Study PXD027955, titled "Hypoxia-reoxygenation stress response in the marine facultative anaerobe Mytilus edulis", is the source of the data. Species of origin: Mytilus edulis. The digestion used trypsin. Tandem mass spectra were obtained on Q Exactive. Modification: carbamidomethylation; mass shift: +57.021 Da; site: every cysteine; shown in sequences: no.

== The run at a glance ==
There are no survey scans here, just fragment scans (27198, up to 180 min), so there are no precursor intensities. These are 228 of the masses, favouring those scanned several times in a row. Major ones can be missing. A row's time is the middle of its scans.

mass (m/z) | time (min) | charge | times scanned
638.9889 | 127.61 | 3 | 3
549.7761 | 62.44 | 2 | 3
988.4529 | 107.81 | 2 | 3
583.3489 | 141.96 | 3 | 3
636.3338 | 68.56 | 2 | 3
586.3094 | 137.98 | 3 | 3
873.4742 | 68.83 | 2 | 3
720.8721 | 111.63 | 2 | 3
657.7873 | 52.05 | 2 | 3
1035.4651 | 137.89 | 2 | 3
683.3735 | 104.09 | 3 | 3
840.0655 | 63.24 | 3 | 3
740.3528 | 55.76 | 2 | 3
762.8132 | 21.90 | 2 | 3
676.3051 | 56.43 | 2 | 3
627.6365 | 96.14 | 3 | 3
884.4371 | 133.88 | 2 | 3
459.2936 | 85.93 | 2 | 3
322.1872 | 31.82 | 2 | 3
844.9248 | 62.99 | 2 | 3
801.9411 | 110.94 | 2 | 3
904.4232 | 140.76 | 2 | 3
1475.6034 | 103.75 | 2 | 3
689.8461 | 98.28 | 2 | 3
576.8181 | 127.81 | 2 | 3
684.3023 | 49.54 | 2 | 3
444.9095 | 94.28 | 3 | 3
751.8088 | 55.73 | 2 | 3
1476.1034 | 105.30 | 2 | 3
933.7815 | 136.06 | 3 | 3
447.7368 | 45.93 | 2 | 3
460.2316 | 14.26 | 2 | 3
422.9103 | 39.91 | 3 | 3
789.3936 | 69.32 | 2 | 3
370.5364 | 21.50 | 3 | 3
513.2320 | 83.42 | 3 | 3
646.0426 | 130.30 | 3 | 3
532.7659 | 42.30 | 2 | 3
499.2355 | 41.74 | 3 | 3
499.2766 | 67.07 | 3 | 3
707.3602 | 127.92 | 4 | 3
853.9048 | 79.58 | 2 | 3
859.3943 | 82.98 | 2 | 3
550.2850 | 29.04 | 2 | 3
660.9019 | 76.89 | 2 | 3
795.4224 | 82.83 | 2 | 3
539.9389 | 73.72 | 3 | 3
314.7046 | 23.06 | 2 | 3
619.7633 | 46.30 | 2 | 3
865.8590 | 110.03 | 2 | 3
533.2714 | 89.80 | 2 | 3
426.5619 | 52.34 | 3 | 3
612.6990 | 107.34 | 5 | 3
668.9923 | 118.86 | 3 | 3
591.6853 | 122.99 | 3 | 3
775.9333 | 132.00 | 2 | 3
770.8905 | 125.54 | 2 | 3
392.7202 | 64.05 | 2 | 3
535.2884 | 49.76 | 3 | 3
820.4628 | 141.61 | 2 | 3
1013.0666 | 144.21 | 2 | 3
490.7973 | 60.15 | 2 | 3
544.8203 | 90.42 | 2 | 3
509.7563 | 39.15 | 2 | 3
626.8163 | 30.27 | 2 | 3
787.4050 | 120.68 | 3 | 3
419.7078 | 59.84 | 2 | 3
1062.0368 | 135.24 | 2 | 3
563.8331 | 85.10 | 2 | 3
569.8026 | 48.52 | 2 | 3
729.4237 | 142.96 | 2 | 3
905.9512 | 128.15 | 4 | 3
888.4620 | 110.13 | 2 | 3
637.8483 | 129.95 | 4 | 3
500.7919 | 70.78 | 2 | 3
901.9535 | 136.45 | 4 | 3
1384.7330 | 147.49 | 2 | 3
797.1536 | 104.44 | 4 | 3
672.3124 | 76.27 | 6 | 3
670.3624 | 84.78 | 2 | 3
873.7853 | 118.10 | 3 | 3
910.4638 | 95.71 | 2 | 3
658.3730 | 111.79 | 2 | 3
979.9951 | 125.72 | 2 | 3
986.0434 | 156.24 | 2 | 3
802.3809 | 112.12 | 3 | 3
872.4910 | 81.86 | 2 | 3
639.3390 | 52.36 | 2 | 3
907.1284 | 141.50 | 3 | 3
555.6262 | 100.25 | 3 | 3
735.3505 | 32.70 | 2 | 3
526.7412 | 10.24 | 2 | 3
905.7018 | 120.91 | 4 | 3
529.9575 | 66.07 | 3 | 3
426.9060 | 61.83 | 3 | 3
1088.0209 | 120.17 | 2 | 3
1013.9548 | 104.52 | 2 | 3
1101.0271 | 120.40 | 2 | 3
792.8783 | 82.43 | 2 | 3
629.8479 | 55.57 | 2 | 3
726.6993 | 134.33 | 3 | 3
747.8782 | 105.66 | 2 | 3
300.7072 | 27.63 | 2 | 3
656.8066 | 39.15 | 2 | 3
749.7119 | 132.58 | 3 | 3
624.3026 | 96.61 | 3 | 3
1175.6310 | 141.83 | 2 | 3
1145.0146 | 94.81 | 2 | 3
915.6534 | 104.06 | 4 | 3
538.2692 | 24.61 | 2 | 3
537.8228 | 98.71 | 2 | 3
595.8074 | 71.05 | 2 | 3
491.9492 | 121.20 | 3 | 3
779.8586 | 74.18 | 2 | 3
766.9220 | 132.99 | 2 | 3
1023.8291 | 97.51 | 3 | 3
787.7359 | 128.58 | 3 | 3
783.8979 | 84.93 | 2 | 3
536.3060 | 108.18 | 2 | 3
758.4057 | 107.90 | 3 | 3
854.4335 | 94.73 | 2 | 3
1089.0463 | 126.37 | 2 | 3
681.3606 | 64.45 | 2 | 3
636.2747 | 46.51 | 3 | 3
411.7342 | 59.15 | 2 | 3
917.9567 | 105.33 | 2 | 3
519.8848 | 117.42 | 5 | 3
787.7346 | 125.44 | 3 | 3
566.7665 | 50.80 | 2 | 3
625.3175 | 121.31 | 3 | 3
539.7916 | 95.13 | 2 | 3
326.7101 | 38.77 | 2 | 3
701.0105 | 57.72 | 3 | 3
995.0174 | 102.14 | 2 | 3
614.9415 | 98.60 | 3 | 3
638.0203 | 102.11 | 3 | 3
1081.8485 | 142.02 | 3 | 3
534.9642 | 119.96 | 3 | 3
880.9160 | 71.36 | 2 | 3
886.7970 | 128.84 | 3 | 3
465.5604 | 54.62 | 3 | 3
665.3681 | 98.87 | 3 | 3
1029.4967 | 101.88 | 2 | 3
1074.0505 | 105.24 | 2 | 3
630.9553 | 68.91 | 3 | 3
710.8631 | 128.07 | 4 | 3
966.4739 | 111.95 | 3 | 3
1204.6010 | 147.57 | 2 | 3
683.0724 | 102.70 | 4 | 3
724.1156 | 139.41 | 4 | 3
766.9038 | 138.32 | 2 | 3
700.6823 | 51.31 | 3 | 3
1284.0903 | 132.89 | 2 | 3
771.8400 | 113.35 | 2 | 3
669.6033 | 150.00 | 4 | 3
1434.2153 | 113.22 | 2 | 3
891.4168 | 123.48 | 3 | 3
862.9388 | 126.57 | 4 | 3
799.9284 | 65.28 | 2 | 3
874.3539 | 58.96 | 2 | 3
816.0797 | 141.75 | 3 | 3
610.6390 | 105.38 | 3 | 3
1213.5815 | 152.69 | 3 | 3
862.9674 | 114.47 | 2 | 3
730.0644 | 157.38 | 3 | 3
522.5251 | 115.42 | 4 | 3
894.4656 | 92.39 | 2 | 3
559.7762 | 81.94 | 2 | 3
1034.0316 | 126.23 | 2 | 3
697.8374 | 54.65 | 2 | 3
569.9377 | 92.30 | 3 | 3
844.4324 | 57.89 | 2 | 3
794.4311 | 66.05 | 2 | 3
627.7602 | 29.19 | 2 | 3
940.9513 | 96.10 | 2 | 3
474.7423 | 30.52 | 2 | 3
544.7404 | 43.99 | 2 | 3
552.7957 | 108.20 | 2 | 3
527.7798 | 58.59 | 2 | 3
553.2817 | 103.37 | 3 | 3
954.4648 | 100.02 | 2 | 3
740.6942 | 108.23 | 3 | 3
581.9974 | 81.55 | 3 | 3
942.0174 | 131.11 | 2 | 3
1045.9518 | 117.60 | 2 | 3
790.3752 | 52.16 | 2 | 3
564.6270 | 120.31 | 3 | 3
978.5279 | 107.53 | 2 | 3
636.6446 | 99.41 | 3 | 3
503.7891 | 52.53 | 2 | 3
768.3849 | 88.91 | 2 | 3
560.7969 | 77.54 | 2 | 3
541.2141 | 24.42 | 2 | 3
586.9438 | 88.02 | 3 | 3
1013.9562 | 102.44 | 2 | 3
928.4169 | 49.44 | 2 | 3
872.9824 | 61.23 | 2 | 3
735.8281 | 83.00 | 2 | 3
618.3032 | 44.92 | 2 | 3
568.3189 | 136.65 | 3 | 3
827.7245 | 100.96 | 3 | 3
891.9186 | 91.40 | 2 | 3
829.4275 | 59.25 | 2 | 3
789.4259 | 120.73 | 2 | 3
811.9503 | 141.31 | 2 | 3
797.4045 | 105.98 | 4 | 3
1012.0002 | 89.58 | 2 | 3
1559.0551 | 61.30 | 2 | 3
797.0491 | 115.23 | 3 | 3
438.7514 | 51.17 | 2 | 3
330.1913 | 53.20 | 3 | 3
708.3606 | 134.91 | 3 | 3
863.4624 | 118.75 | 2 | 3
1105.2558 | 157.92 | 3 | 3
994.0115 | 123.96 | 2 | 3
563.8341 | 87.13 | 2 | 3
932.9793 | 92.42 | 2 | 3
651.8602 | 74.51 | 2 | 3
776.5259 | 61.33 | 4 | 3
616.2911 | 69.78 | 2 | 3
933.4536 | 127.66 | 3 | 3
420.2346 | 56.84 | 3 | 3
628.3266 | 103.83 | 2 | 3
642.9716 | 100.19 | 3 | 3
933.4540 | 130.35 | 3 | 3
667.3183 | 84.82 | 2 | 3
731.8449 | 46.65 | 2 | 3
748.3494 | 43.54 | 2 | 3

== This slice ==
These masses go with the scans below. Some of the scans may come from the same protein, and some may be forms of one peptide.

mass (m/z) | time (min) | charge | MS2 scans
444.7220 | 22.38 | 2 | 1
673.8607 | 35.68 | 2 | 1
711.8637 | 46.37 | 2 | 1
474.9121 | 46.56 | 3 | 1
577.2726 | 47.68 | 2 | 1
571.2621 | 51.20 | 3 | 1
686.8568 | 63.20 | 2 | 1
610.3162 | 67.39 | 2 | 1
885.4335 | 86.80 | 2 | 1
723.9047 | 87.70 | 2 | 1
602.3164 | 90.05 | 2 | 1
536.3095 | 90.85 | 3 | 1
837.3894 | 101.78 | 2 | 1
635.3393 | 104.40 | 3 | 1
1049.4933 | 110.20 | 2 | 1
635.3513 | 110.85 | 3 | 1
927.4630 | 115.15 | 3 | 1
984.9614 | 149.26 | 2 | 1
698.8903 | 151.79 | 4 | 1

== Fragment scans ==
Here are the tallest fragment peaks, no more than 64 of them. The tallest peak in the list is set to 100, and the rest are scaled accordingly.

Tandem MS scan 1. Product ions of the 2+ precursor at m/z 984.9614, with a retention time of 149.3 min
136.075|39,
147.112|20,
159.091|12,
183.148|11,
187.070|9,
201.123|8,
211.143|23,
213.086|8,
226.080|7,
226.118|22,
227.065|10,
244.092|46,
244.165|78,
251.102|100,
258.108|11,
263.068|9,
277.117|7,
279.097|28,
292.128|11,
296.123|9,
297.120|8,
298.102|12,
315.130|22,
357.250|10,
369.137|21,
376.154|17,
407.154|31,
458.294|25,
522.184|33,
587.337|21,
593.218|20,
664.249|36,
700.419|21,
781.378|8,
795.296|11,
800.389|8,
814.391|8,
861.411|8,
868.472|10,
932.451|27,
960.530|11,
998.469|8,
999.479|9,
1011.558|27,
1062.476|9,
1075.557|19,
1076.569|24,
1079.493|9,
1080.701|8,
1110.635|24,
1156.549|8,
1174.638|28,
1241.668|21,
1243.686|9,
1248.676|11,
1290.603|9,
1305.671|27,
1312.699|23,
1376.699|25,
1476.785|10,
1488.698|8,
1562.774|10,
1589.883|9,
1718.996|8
Peaks accounted for: {"136.08": "Y immonium", "147.11": "y1", "183.15": "internal LP-28", "187.07": "internal DA", "211.14": "internal LP", "244.09": "internal QD", "244.17": "y2", "251.10": "a2", "258.11": "internal DAA", "263.07": "internal DM[Oxidation]", "279.10": "b2", "292.13": "internal YQ", "315.13": "internal QDA", "357.25": "y3", "376.15": "internal DM[Oxidation]I", "407.15": "b3", "458.29": "y4", "522.18": "b4", "587.34": "y5", "593.22": "b5", "664.25": "b6", "700.42": "y6", "795.30": "b7", "960.53": "y8", "1075.56": "y9", "1076.57": "y9 13C", "1110.64": "y10-64", "1174.64": "y10", "1241.67": "y11-64", "1305.67": "y11", "1376.70": "y12", "1562.77": "y14"}
Best match: DYQDAAMVDM[Oxidation]ILETLPK
ID confidence: probable, 90%
Protein: FLOT (MEDL_56872, A0A8S3UFP1)

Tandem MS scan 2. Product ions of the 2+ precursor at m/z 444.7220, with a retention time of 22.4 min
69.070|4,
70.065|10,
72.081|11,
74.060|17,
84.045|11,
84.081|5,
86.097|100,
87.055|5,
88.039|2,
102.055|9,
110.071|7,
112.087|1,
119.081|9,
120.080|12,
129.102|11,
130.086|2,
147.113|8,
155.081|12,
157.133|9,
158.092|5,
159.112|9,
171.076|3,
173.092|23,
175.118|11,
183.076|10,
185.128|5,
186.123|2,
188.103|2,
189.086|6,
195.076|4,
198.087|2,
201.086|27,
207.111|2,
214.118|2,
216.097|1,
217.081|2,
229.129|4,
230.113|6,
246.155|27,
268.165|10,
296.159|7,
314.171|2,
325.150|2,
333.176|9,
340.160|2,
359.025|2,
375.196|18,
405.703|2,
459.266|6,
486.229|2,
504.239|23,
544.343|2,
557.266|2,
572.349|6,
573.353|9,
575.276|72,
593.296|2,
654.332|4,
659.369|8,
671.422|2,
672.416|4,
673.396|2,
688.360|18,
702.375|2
Peaks accounted for: {"84.05": "E-18 immonium", "86.10": "L/I immonium", "102.06": "a1", "112.09": "R-17 immonium", "157.13": "internal AI-28", "158.09": "y1-17", "173.09": "a2", "175.12": "y1", "183.08": "b2-18", "185.13": "internal AI", "201.09": "b2", "229.13": "y2-17", "246.16": "y2", "296.16": "b3-18", "314.17": "b3", "375.20": "y3", "486.23": "y4-18", "504.24": "y4", "557.27": "y5-18", "575.28": "y5", "688.36": "y6"}
Best match: EAIAEEAR
ID confidence: secure, 99%
Protein: FLOT (MEDL_56872, A0A8S3UFP1)

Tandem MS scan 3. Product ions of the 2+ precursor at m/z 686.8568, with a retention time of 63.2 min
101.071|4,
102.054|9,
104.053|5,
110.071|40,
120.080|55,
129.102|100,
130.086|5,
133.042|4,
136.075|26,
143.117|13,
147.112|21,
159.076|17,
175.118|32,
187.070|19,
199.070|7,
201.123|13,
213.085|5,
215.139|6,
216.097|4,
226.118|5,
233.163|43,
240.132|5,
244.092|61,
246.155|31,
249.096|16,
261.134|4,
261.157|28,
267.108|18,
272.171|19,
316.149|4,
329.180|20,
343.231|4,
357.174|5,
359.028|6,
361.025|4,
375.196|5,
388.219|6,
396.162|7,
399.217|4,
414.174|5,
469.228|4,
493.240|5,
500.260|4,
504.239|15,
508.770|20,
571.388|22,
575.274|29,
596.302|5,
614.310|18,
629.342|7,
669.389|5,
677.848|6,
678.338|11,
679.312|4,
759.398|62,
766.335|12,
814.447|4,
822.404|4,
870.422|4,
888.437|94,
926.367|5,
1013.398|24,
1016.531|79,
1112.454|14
Compared with scan 2, the neutral mass is about 484.27 Da heavier. The peaks in common include scan 2's y1, y2, y3, y4 and y5.
Peaks accounted for: {"102.05": "E immonium", "159.08": "a2", "175.12": "y1", "187.07": "b2", "216.10": "a3", "244.09": "b3", "246.16": "y2", "329.18": "a4", "357.17": "b4", "375.20": "y3", "500.26": "y9-17^2", "504.24": "y4", "508.77": "y9^2", "575.27": "y5", "596.30": "b6-18", "614.31": "b6", "629.34": "y12^2", "677.85": "precursor-18^2", "678.34": "precursor-17^2", "759.40": "y7", "870.42": "y8-18", "888.44": "y8", "1016.53": "y9"}
Best match: DAGIKEAIAEEAR
ID confidence: secure, 99%
Protein: FLOT (MEDL_56872, A0A8S3UFP1)

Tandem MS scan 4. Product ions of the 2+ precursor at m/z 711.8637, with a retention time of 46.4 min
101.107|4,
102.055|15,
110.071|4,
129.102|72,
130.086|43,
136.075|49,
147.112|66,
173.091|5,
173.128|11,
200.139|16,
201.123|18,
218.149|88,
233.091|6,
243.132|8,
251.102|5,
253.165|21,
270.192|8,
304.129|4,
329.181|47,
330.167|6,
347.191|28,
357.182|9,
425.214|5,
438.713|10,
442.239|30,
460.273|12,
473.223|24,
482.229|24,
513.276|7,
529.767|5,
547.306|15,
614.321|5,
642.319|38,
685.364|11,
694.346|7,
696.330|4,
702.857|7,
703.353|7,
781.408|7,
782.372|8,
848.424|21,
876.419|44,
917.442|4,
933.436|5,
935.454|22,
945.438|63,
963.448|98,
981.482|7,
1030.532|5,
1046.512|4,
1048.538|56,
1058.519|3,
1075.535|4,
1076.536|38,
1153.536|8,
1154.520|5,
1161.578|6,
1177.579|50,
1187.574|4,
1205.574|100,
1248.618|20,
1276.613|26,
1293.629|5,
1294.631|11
Peaks accounted for: {"101.11": "K immonium", "102.06": "E immonium", "129.10": "y1-18", "130.09": "y1-17", "136.08": "Y immonium", "147.11": "y1", "200.14": "y2-18", "201.12": "y2-17", "218.15": "y2", "233.09": "internal YS-18", "243.13": "internal IE", "251.10": "internal YS", "253.17": "b2-17", "270.19": "b2", "329.18": "y3-18", "330.17": "y3-17", "347.19": "y3", "357.18": "b7^2", "425.21": "b4-17", "438.71": "b8^2", "442.24": "b4", "460.27": "y4", "473.22": "b9-18^2", "482.23": "b9^2", "513.28": "b5", "529.77": "b10-18^2", "547.31": "y5", "614.32": "a6", "642.32": "b6", "696.33": "b7-17", "702.86": "precursor-18^2", "703.35": "precursor-17^2", "781.41": "y7", "848.42": "a8", "876.42": "b8", "935.45": "a9", "945.44": "b9-18", "963.45": "b9", "981.48": "y9", "1048.54": "a10", "1058.52": "b10-18", "1076.54": "b10", "1153.54": "y11", "1177.58": "a11", "1187.57": "b11-18", "1205.57": "b11", "1248.62": "a12", "1276.61": "b12"}
Best match: LRGDAEAYSIEAK
ID confidence: secure, 99%
Protein: FLOT (MEDL_56872, A0A8S3UFP1)

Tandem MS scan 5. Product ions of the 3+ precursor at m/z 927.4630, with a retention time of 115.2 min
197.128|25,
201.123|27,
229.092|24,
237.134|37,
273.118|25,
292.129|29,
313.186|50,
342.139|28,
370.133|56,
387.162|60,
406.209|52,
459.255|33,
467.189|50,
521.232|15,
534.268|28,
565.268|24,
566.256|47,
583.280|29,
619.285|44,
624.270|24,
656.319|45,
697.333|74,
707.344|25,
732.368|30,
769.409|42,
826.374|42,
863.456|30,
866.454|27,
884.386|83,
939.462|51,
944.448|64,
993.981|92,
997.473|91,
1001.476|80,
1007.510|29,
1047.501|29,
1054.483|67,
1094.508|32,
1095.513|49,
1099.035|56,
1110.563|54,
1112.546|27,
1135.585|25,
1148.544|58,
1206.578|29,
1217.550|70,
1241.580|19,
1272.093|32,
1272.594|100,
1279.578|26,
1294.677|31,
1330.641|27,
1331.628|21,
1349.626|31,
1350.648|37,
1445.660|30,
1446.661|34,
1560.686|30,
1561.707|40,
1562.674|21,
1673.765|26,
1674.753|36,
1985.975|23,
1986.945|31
Peaks accounted for: {"273.12": "b3", "313.19": "internal PSK", "370.13": "b4-17", "387.16": "b4", "406.21": "y3", "467.19": "b5-17", "534.27": "y4", "565.27": "b6-18", "566.26": "b6-17", "583.28": "b6", "697.33": "y5", "826.37": "y6", "939.46": "y7", "1054.48": "y8", "1217.55": "y9", "1330.64": "y10", "1445.66": "y11", "1446.66": "y11 13C", "1560.69": "y12", "1673.77": "y13", "1985.98": "y16"}
Best match: TGNNPVPLPSKLDDIYDLEYQCVK as its M+2 isotope
ID confidence: secure, 99%
Protein: SURF1-like protein (MEDL_15462, A0A8S3QVN2)

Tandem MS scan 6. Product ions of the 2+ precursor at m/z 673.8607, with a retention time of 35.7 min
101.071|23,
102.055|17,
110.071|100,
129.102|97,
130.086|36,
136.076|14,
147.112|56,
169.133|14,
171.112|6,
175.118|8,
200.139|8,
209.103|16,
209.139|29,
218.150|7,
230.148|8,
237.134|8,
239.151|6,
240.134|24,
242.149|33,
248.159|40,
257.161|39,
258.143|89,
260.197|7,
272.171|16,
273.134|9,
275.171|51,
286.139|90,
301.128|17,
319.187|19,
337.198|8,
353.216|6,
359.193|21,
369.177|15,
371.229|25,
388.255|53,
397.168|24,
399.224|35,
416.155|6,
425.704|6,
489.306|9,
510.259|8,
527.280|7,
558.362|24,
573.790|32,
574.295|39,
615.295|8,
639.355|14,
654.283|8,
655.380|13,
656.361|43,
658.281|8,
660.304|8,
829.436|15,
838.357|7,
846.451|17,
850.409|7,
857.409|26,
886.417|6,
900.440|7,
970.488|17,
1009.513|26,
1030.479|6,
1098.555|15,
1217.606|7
Peaks accounted for: {"101.07": "Q immonium", "102.06": "E immonium", "110.07": "H immonium", "129.10": "y1-18", "130.09": "y1-17", "136.08": "Y immonium", "147.11": "y1", "200.14": "b2", "230.15": "y2-18", "248.16": "y2", "319.19": "b3-18", "337.20": "b3", "359.19": "y3-17", "416.16": "internal HYD", "489.31": "y4", "573.79": "y9^2", "574.30": "y9^2 13C", "615.30": "b5", "829.44": "y7-17", "846.45": "y7", "857.41": "b7", "970.49": "b8", "1009.51": "y8", "1098.56": "b9", "1217.61": "y10"}
Best match: KAHYDLEIQTK as its M+1 isotope
ID confidence: secure, 99%
Protein: FLOT (MEDL_56872, A0A8S3UFP1)

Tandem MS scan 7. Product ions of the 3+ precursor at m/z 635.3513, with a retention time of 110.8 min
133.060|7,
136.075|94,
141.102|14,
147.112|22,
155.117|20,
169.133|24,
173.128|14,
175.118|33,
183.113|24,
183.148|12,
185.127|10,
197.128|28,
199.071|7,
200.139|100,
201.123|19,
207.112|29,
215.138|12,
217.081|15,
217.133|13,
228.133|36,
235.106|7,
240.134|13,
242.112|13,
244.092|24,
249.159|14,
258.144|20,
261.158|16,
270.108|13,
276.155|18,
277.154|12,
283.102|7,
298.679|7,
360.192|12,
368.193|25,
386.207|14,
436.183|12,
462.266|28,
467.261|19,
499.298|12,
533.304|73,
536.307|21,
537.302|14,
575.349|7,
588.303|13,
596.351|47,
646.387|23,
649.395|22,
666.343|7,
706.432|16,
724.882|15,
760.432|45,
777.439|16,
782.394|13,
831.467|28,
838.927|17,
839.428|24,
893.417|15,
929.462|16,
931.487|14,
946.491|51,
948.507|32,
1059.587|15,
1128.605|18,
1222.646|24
Peaks accounted for: {"136.08": "Y immonium", "169.13": "internal VP-28", "173.13": "internal TV-28", "175.12": "y1", "183.11": "internal TV-18", "185.13": "internal LA", "197.13": "internal VP", "200.14": "a2", "201.12": "internal TV", "228.13": "b2", "240.13": "internal GTV-18", "249.16": "internal YL-28", "258.14": "internal GTV", "277.15": "internal YL", "360.19": "internal PVY", "368.19": "b4-18", "386.21": "b4", "462.27": "y4", "467.26": "b5-18", "533.30": "y5", "588.30": "internal PVYLD", "646.39": "y6", "760.43": "y7", "831.47": "y8", "929.46": "y9-17", "946.49": "y9", "1059.59": "y10", "1222.65": "y11"}
Best match: NLGTVPVYLDANLASTVR as its M+1 isotope
ID confidence: secure, 99%
Protein: SURF1-like protein (MEDL_15462, A0A8S3QVN2)

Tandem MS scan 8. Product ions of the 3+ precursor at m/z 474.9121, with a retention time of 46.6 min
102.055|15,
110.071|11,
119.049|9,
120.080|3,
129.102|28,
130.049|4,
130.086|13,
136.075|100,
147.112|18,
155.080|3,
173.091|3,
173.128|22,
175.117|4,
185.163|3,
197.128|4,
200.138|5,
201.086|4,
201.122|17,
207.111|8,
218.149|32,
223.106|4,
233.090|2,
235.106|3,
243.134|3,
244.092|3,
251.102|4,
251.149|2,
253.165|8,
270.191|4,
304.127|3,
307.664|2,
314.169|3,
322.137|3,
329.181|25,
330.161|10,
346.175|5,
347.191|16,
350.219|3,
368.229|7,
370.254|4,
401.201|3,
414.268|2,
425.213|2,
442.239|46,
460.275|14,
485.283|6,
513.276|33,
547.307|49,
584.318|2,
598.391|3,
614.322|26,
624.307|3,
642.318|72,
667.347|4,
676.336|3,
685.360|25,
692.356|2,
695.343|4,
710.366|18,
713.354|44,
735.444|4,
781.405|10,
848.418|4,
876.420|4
The same neutral mass as scan 4, in a different charge state and at about the same time. The peaks in common include that scan's b6, b8, y1, y2, y3, y4, y5 and y7.
Peaks accounted for: {"102.06": "E immonium", "129.10": "y1-18", "130.09": "y1-17", "136.08": "Y immonium", "147.11": "y1", "173.09": "internal AE-28", "200.14": "y2-18", "201.09": "internal AE", "201.12": "y2-17", "207.11": "internal AY-28", "218.15": "y2", "223.11": "internal YS-28", "233.09": "internal YS-18", "235.11": "internal AY", "243.13": "internal IE", "244.09": "internal GDA", "251.10": "internal YS", "253.17": "b2-17", "270.19": "b2", "304.13": "internal AYS-18", "314.17": "internal IEA", "322.14": "internal AYS", "329.18": "y3-18", "330.16": "y3-17", "347.19": "y3", "401.20": "internal SIEA", "425.21": "b4-17", "442.24": "b4", "460.28": "y4", "485.28": "a5", "513.28": "b5", "547.31": "y5", "614.32": "a6", "624.31": "b6-18", "642.32": "b6", "685.36": "a7", "692.36": "y6-18", "695.34": "b7-18", "710.37": "y6", "713.35": "b7", "781.41": "y7", "848.42": "a8", "876.42": "b8"}
Best match: LRGDAEAYSIEAK
ID confidence: secure, 99%
Protein: FLOT (MEDL_56872, A0A8S3UFP1)

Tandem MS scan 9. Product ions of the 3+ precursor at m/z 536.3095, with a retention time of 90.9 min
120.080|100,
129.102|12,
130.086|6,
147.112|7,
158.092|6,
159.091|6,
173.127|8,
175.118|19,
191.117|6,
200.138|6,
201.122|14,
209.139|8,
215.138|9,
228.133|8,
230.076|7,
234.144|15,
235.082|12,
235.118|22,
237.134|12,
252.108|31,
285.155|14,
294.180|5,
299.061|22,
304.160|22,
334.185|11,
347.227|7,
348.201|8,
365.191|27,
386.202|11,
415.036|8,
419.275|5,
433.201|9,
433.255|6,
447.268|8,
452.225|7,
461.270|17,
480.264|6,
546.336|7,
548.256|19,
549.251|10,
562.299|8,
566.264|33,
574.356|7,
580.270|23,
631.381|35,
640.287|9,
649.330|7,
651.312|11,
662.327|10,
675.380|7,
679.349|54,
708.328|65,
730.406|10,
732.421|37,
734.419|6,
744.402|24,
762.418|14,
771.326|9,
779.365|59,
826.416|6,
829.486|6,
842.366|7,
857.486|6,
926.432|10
Peaks accounted for: {"129.10": "y1-18", "130.09": "y1-17", "147.11": "y1", "234.14": "y2", "285.16": "internal GIN", "334.19": "internal PHV", "347.23": "y3", "348.20": "b3", "386.20": "internal TGIN", "419.28": "a4", "433.26": "internal PHVV", "447.27": "b4", "461.27": "y4", "546.34": "b5", "562.30": "internal PHVVE", "574.36": "y5", "631.38": "y6", "649.33": "internal PHVVES", "675.38": "b6", "732.42": "y7", "734.42": "a7", "744.40": "b7-18", "762.42": "b7", "857.49": "b8-18"}
Best match: IPHVVESLTGINISK
ID confidence: secure, 99%
Protein: FLOT (MEDL_56872, A0A8S3UFP1)

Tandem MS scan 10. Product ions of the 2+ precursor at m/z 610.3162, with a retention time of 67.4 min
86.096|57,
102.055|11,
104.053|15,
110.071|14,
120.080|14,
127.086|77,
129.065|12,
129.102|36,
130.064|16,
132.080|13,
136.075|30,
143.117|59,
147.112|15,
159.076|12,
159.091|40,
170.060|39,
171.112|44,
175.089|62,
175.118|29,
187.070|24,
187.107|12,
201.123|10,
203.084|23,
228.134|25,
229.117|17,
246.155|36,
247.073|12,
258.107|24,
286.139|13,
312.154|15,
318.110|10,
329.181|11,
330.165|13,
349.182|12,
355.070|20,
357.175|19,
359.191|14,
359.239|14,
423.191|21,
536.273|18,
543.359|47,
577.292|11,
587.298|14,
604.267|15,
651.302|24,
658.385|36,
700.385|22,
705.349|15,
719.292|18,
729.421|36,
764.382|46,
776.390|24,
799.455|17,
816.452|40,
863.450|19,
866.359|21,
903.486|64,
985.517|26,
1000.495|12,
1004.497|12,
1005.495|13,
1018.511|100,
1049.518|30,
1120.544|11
Peaks accounted for: {"86.10": "L/I immonium", "102.06": "E immonium", "104.05": "M immonium", "129.10": "y1-18", "143.12": "a2", "147.11": "y1", "171.11": "b2", "228.13": "b3", "258.11": "internal AGE", "286.14": "internal GEV", "329.18": "a4", "357.18": "b4", "359.19": "y3-64", "423.19": "y3", "536.27": "y4", "587.30": "y5-64", "651.30": "y5", "700.39": "y6-64", "764.38": "y6", "799.46": "y7-64", "863.45": "y7", "985.52": "y9-64", "1049.52": "y9", "1120.54": "y10"}
Best match: VAGEVLDIM[Oxidation]EK
ID confidence: secure, 99%
Protein: FLOT (MEDL_56872, A0A8S3UFP1)

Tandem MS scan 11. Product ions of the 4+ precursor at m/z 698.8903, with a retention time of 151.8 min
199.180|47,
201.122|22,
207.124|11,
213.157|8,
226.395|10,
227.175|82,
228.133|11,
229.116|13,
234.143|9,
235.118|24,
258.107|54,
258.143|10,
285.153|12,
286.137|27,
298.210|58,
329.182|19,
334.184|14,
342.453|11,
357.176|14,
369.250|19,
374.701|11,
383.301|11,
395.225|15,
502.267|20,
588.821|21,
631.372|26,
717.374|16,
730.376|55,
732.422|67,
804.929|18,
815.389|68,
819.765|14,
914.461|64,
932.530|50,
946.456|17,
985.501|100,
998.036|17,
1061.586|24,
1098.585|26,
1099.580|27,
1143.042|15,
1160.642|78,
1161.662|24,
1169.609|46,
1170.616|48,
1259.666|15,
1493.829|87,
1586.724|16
Peaks accounted for: {"228.13": "b3", "234.14": "y2", "258.11": "internal AGE", "285.15": "internal GIN", "286.14": "internal GEV", "329.18": "a4", "334.18": "internal PHV", "357.18": "b4", "502.27": "internal IMEK", "631.37": "y6", "732.42": "y7", "932.53": "y9", "998.04": "y18^2", "1061.59": "y10", "1160.64": "y11", "1493.83": "y14"}
Best match: VAGEVLDIMEKIPHVVESLTGINISK as its M+1 isotope
ID confidence: probable, 90%
Protein: FLOT (MEDL_56872, A0A8S3UFP1)

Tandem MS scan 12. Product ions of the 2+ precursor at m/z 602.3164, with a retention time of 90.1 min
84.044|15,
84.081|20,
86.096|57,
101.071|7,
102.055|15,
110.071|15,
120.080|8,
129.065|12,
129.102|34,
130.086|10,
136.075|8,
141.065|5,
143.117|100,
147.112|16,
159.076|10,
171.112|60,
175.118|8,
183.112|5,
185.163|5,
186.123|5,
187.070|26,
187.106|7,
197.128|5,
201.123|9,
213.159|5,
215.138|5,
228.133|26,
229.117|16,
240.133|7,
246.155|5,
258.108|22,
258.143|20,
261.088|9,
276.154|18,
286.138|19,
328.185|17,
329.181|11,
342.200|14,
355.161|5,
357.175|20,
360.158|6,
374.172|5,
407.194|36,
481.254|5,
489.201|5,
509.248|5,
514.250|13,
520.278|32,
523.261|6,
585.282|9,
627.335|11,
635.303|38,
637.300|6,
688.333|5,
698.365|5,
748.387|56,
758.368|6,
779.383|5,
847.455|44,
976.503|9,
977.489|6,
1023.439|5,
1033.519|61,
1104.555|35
Against scan 10, the neutral mass is about 16.00 Da lighter. Recurring here: scan 10's b2, b3, b4 and y1. Moved by the same mass: scan 10's y3 to 407.19, y4 to 520.28, y5 to 635.30, y6 to 748.39, y7 to 847.46.
Peaks accounted for: {"84.04": "E-18 immonium", "84.08": "K-17 immonium", "86.10": "L/I immonium", "101.07": "internal AG-28", "102.06": "E immonium", "129.07": "internal AG", "129.10": "y1-18", "130.09": "y1-17", "143.12": "a2", "147.11": "y1", "159.08": "internal GE-28", "171.11": "b2", "185.16": "internal VL-28", "187.07": "internal GE", "201.12": "internal EV-28", "213.16": "internal VL", "228.13": "b3", "229.12": "internal EV", "258.11": "internal AGE", "258.14": "y2-18", "261.09": "internal ME", "276.15": "y2", "286.14": "internal GEV", "328.19": "internal VLD", "329.18": "a4", "342.20": "internal EVL", "357.18": "b4", "360.16": "internal DIM", "374.17": "internal IME", "407.19": "y3", "489.20": "internal DIME", "520.28": "y4", "635.30": "y5", "748.39": "y6", "847.46": "y7", "976.50": "y8", "1033.52": "y9", "1104.56": "y10"}
Best match: VAGEVLDIMEK
ID confidence: secure, 99%
Protein: FLOT (MEDL_56872, A0A8S3UFP1)

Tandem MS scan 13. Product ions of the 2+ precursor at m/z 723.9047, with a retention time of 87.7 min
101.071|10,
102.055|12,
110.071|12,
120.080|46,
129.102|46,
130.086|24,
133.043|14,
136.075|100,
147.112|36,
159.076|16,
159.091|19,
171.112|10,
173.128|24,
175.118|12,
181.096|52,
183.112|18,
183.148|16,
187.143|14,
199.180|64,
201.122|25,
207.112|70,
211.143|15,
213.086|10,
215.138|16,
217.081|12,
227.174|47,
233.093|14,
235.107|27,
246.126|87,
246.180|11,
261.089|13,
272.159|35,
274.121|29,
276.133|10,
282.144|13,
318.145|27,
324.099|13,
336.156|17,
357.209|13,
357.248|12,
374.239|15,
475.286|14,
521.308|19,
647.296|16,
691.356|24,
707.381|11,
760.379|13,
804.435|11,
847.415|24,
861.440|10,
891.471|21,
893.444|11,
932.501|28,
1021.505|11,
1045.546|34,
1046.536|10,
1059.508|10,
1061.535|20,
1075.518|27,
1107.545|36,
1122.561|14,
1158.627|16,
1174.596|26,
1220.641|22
Peaks accounted for: {"102.06": "E immonium", "129.10": "y1-18", "130.09": "y1-17", "147.11": "y1", "199.18": "a2", "227.17": "b2", "357.21": "y3-17", "374.24": "y3", "475.29": "y4", "691.36": "y6", "804.44": "y7", "891.47": "y8", "1107.55": "y10", "1220.64": "y11"}
Best match: LLISESISETNLK
ID confidence: secure, 99%
Protein: Uncharacterized protein (MEDL_53790, A0A8S3UGZ9)
Probably mixed in: CLVDLSINEEQK [z=2] - b2 274.12, y5 647.30, y6 760.38, y7 847.42, y9 1075.52, y10 1174.60

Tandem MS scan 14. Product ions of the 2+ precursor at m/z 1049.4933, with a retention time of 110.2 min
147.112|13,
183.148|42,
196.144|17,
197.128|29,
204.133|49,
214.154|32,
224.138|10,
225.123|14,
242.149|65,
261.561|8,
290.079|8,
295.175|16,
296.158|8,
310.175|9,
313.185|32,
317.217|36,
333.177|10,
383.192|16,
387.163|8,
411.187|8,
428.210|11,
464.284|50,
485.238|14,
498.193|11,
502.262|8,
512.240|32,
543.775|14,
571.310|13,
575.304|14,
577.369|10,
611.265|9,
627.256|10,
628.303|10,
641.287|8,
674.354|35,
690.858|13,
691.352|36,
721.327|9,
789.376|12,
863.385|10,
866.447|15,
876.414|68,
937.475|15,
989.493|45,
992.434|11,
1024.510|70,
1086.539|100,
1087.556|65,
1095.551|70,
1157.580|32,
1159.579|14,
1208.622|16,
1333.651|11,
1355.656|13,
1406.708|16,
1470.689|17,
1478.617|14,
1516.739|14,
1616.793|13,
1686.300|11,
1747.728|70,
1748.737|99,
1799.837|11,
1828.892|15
Peaks accounted for: {"147.11": "y1", "204.13": "y2", "214.15": "a2", "224.14": "b2-18", "225.12": "b2-17", "242.15": "b2", "317.22": "y3", "387.16": "internal QGSN", "464.28": "y4", "577.37": "y5", "628.30": "b6", "866.45": "y7", "937.48": "y8", "1024.51": "y9", "1095.55": "y10", "1208.62": "y11", "1355.66": "y12", "1470.69": "y13", "1799.84": "y16"}
Best match: IQGSNQDM[Oxidation]LASACELFLGK
ID confidence: probable, 90%
Protein: FLOT (MEDL_56872, A0A8S3UFP1)

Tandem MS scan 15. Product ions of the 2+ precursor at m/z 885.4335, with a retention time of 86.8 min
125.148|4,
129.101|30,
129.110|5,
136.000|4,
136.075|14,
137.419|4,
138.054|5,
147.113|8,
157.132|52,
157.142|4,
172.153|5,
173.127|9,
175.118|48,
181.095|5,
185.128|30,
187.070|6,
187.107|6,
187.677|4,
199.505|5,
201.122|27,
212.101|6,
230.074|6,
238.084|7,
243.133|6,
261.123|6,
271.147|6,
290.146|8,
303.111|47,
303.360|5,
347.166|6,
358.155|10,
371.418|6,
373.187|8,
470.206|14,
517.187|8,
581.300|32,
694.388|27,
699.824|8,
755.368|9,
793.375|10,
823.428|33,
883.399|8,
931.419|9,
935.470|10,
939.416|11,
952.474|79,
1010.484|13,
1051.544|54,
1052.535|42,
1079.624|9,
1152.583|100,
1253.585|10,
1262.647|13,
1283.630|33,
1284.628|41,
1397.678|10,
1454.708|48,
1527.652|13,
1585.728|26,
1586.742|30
Peaks accounted for: {"136.08": "Y immonium", "157.13": "a2", "173.13": "internal TV-28", "175.12": "y1", "185.13": "b2", "201.12": "internal TV", "243.13": "internal EI", "290.15": "y2", "303.11": "internal MGN", "373.19": "b4", "470.21": "b5-17", "581.30": "y4", "694.39": "y5", "793.38": "y13^2", "823.43": "y6", "952.47": "y7", "1051.54": "y8", "1152.58": "y9", "1283.63": "y10", "1284.63": "y10 13C", "1397.68": "y11", "1454.71": "y12", "1585.73": "y13", "1586.74": "y13 13C"}
Best match: AIMGNMTVEEIYKDR
ID confidence: secure, 99%
Protein: FLOT (MEDL_56872, A0A8S3UFP1)

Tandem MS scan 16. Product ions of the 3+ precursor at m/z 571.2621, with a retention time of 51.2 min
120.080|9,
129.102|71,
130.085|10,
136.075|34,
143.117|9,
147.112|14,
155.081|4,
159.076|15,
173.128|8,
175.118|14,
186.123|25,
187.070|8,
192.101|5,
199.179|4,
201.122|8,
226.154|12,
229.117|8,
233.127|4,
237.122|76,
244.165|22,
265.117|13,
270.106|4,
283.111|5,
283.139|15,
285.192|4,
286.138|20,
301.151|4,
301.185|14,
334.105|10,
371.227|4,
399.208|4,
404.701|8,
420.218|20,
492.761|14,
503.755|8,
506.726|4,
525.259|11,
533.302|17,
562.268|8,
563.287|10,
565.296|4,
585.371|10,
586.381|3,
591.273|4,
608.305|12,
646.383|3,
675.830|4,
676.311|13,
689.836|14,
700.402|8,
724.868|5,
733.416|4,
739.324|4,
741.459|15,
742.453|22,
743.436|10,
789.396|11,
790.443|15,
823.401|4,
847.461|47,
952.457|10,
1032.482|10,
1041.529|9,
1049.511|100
Peaks accounted for: {"136.08": "Y immonium", "159.08": "a2", "175.12": "y1", "187.07": "b2", "270.11": "b3-64", "334.11": "b3", "371.23": "internal GSLL", "420.22": "y4", "492.76": "y10^2", "533.30": "y5", "608.31": "y13^2", "646.38": "y6", "689.84": "y14^2", "733.42": "y7", "790.44": "y8", "847.46": "y9", "1041.53": "y11"}
Best match: DAM[Oxidation]YSSGHGGSLLSTGR
ID confidence: secure, 99%
Protein: SURF1-like protein (MEDL_15462, A0A8S3QVN2)

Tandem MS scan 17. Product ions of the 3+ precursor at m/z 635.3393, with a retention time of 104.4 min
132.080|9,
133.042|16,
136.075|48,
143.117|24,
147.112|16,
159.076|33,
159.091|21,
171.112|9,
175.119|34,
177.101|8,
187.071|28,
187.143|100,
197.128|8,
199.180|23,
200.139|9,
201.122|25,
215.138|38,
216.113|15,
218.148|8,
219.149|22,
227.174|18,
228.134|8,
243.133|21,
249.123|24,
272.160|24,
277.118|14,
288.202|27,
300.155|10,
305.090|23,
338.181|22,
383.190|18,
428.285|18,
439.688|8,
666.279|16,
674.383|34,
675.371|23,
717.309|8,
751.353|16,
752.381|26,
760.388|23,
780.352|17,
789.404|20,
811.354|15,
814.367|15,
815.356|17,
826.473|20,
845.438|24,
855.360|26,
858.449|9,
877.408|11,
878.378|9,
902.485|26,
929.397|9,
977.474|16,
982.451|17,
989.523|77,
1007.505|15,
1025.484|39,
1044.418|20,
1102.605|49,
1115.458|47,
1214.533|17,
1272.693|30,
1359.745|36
Peaks accounted for: {"133.04": "C(cam) immonium", "175.12": "y1", "187.14": "a2", "197.13": "b2-18", "215.14": "b2", "272.16": "b3", "288.20": "y2", "305.09": "internal CSG", "674.38": "y5", "760.39": "y13^2", "789.40": "y6", "845.44": "y15^2", "902.49": "y7", "989.52": "y8", "1102.61": "y9", "1272.69": "y11", "1359.75": "y12"}
Best match: TLGICSGLLSLDKEELR
ID confidence: probable, 90%
Protein: MYO6 (MEDL_15580, A0A8S3QYP7)

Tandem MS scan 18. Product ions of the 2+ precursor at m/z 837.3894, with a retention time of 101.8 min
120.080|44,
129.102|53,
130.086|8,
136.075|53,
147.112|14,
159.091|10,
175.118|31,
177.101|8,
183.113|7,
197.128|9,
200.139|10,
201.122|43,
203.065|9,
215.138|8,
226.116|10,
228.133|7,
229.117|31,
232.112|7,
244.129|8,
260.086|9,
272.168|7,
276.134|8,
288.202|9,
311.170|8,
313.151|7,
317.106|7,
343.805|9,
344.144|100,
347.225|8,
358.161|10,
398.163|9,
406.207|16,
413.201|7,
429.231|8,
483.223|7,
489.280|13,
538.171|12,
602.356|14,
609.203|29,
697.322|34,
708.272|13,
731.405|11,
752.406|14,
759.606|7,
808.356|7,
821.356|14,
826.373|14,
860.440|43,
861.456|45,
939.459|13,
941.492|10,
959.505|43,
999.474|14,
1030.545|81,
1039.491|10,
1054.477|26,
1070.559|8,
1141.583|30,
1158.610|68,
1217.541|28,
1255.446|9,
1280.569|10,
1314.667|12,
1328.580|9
Peaks accounted for: {"129.10": "y1-18", "130.09": "y1-17", "136.08": "Y immonium", "147.11": "y1", "201.12": "a2", "229.12": "b2", "344.14": "b3", "358.16": "internal DLE", "406.21": "y3", "697.32": "y5", "808.36": "y6-18", "826.37": "y6", "939.46": "y7", "1054.48": "y8", "1217.54": "y9"}
Best match: LDDIYDLEYQCVK
ID confidence: secure, 99%
Protein: SURF1-like protein (MEDL_15462, A0A8S3QVN2)

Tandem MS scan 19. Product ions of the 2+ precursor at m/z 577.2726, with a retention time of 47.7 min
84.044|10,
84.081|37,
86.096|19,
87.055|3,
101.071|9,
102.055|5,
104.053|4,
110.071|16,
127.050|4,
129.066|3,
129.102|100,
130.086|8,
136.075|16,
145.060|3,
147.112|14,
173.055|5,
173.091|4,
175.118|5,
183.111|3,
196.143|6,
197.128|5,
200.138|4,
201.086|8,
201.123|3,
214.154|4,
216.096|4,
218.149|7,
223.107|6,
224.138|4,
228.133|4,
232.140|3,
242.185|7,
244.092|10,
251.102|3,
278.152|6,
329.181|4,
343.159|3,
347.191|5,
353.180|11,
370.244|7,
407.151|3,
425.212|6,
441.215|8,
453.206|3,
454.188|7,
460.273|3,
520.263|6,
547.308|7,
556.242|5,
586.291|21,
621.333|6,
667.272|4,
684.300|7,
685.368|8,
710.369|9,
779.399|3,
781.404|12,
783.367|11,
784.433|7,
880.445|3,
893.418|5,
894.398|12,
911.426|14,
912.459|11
Relative to scan 4, the neutral mass is about 269.18 Da lighter. The peaks in common include that scan's y1, y2, y3, y4, y5 and y7. Moved by the same mass: scan 4's b4 to 173.06 (b2 here), b5 to 244.09 (b3 here).
Peaks accounted for: {"84.04": "E-18 immonium", "84.08": "K-17 immonium", "86.10": "L/I immonium", "102.06": "E immonium", "129.10": "y1-18", "130.09": "y1-17", "136.08": "Y immonium", "145.06": "a2", "147.11": "y1", "173.06": "b2", "200.14": "y2-18", "201.12": "y2-17", "216.10": "a3", "218.15": "y2", "244.09": "b3", "329.18": "y3-18", "347.19": "y3", "460.27": "y4", "547.31": "y5", "710.37": "y6", "781.40": "y7", "893.42": "y8-17"}
Best match: GDAEAYSIEAK
ID confidence: secure, 99%
Protein: FLOT (MEDL_56872, A0A8S3UFP1)
Probably mixed in: LKQVQDYMK [z=2] - b2 242.19, y2 278.15, b3 370.24, y3 441.22, y4 556.24, y5 684.30, y6 783.37, y7 911.43

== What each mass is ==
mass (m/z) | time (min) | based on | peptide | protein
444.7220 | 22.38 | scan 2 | EAIAEEAR | FLOT (A0A8S3UFP1)
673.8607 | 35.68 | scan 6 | KAHYDLEIQTK as its M+1 isotope | FLOT (A0A8S3UFP1)
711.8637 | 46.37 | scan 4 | LRGDAEAYSIEAK | FLOT (A0A8S3UFP1)
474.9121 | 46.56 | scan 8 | LRGDAEAYSIEAK | FLOT (A0A8S3UFP1)
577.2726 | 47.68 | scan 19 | GDAEAYSIEAK | FLOT (A0A8S3UFP1)
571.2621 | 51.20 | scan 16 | DAM[Oxidation]YSSGHGGSLLSTGR | SURF1-like protein (A0A8S3QVN2)
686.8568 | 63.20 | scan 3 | DAGIKEAIAEEAR | FLOT (A0A8S3UFP1)
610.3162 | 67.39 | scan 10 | VAGEVLDIM[Oxidation]EK | FLOT (A0A8S3UFP1)
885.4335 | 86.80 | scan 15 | AIMGNMTVEEIYKDR | FLOT (A0A8S3UFP1)
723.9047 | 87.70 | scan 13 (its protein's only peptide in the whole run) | LLISESISETNLK | Uncharacterized protein (A0A8S3UGZ9) (rests on one peptide)
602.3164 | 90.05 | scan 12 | VAGEVLDIMEK | FLOT (A0A8S3UFP1)
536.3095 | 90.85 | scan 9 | IPHVVESLTGINISK | FLOT (A0A8S3UFP1)
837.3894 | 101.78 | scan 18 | LDDIYDLEYQCVK | SURF1-like protein (A0A8S3QVN2)
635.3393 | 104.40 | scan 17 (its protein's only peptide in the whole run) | TLGICSGLLSLDKEELR | MYO6 (A0A8S3QYP7) (rests on one peptide)
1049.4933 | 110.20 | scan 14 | IQGSNQDM[Oxidation]LASACELFLGK | FLOT (A0A8S3UFP1)
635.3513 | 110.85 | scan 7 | NLGTVPVYLDANLASTVR as its M+1 isotope | SURF1-like protein (A0A8S3QVN2)
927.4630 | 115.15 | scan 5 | TGNNPVPLPSKLDDIYDLEYQCVK as its M+2 isotope | SURF1-like protein (A0A8S3QVN2)
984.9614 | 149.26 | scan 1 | DYQDAAMVDM[Oxidation]ILETLPK | FLOT (A0A8S3UFP1)
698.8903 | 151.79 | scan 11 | VAGEVLDIMEKIPHVVESLTGINISK as its M+1 isotope | FLOT (A0A8S3UFP1)

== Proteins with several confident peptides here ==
- Scans 1, 2, 3, 4, 6, 8, 9, 10, 11, 12, 14, 15 and 19: 11 peptides of FLOT (MEDL_56872, A0A8S3UFP1). These scans cover residues 68-86, 105-119, 213-225, 247-257, 345-357, 374-390 and 420-445 of its 453 residues.
- Scans 5, 7, 16 and 18: 4 peptides of SURF1-like protein (MEDL_15462, A0A8S3QVN2). These scans cover residues 69-92, 113-129 and 211-228 of its 285 residues.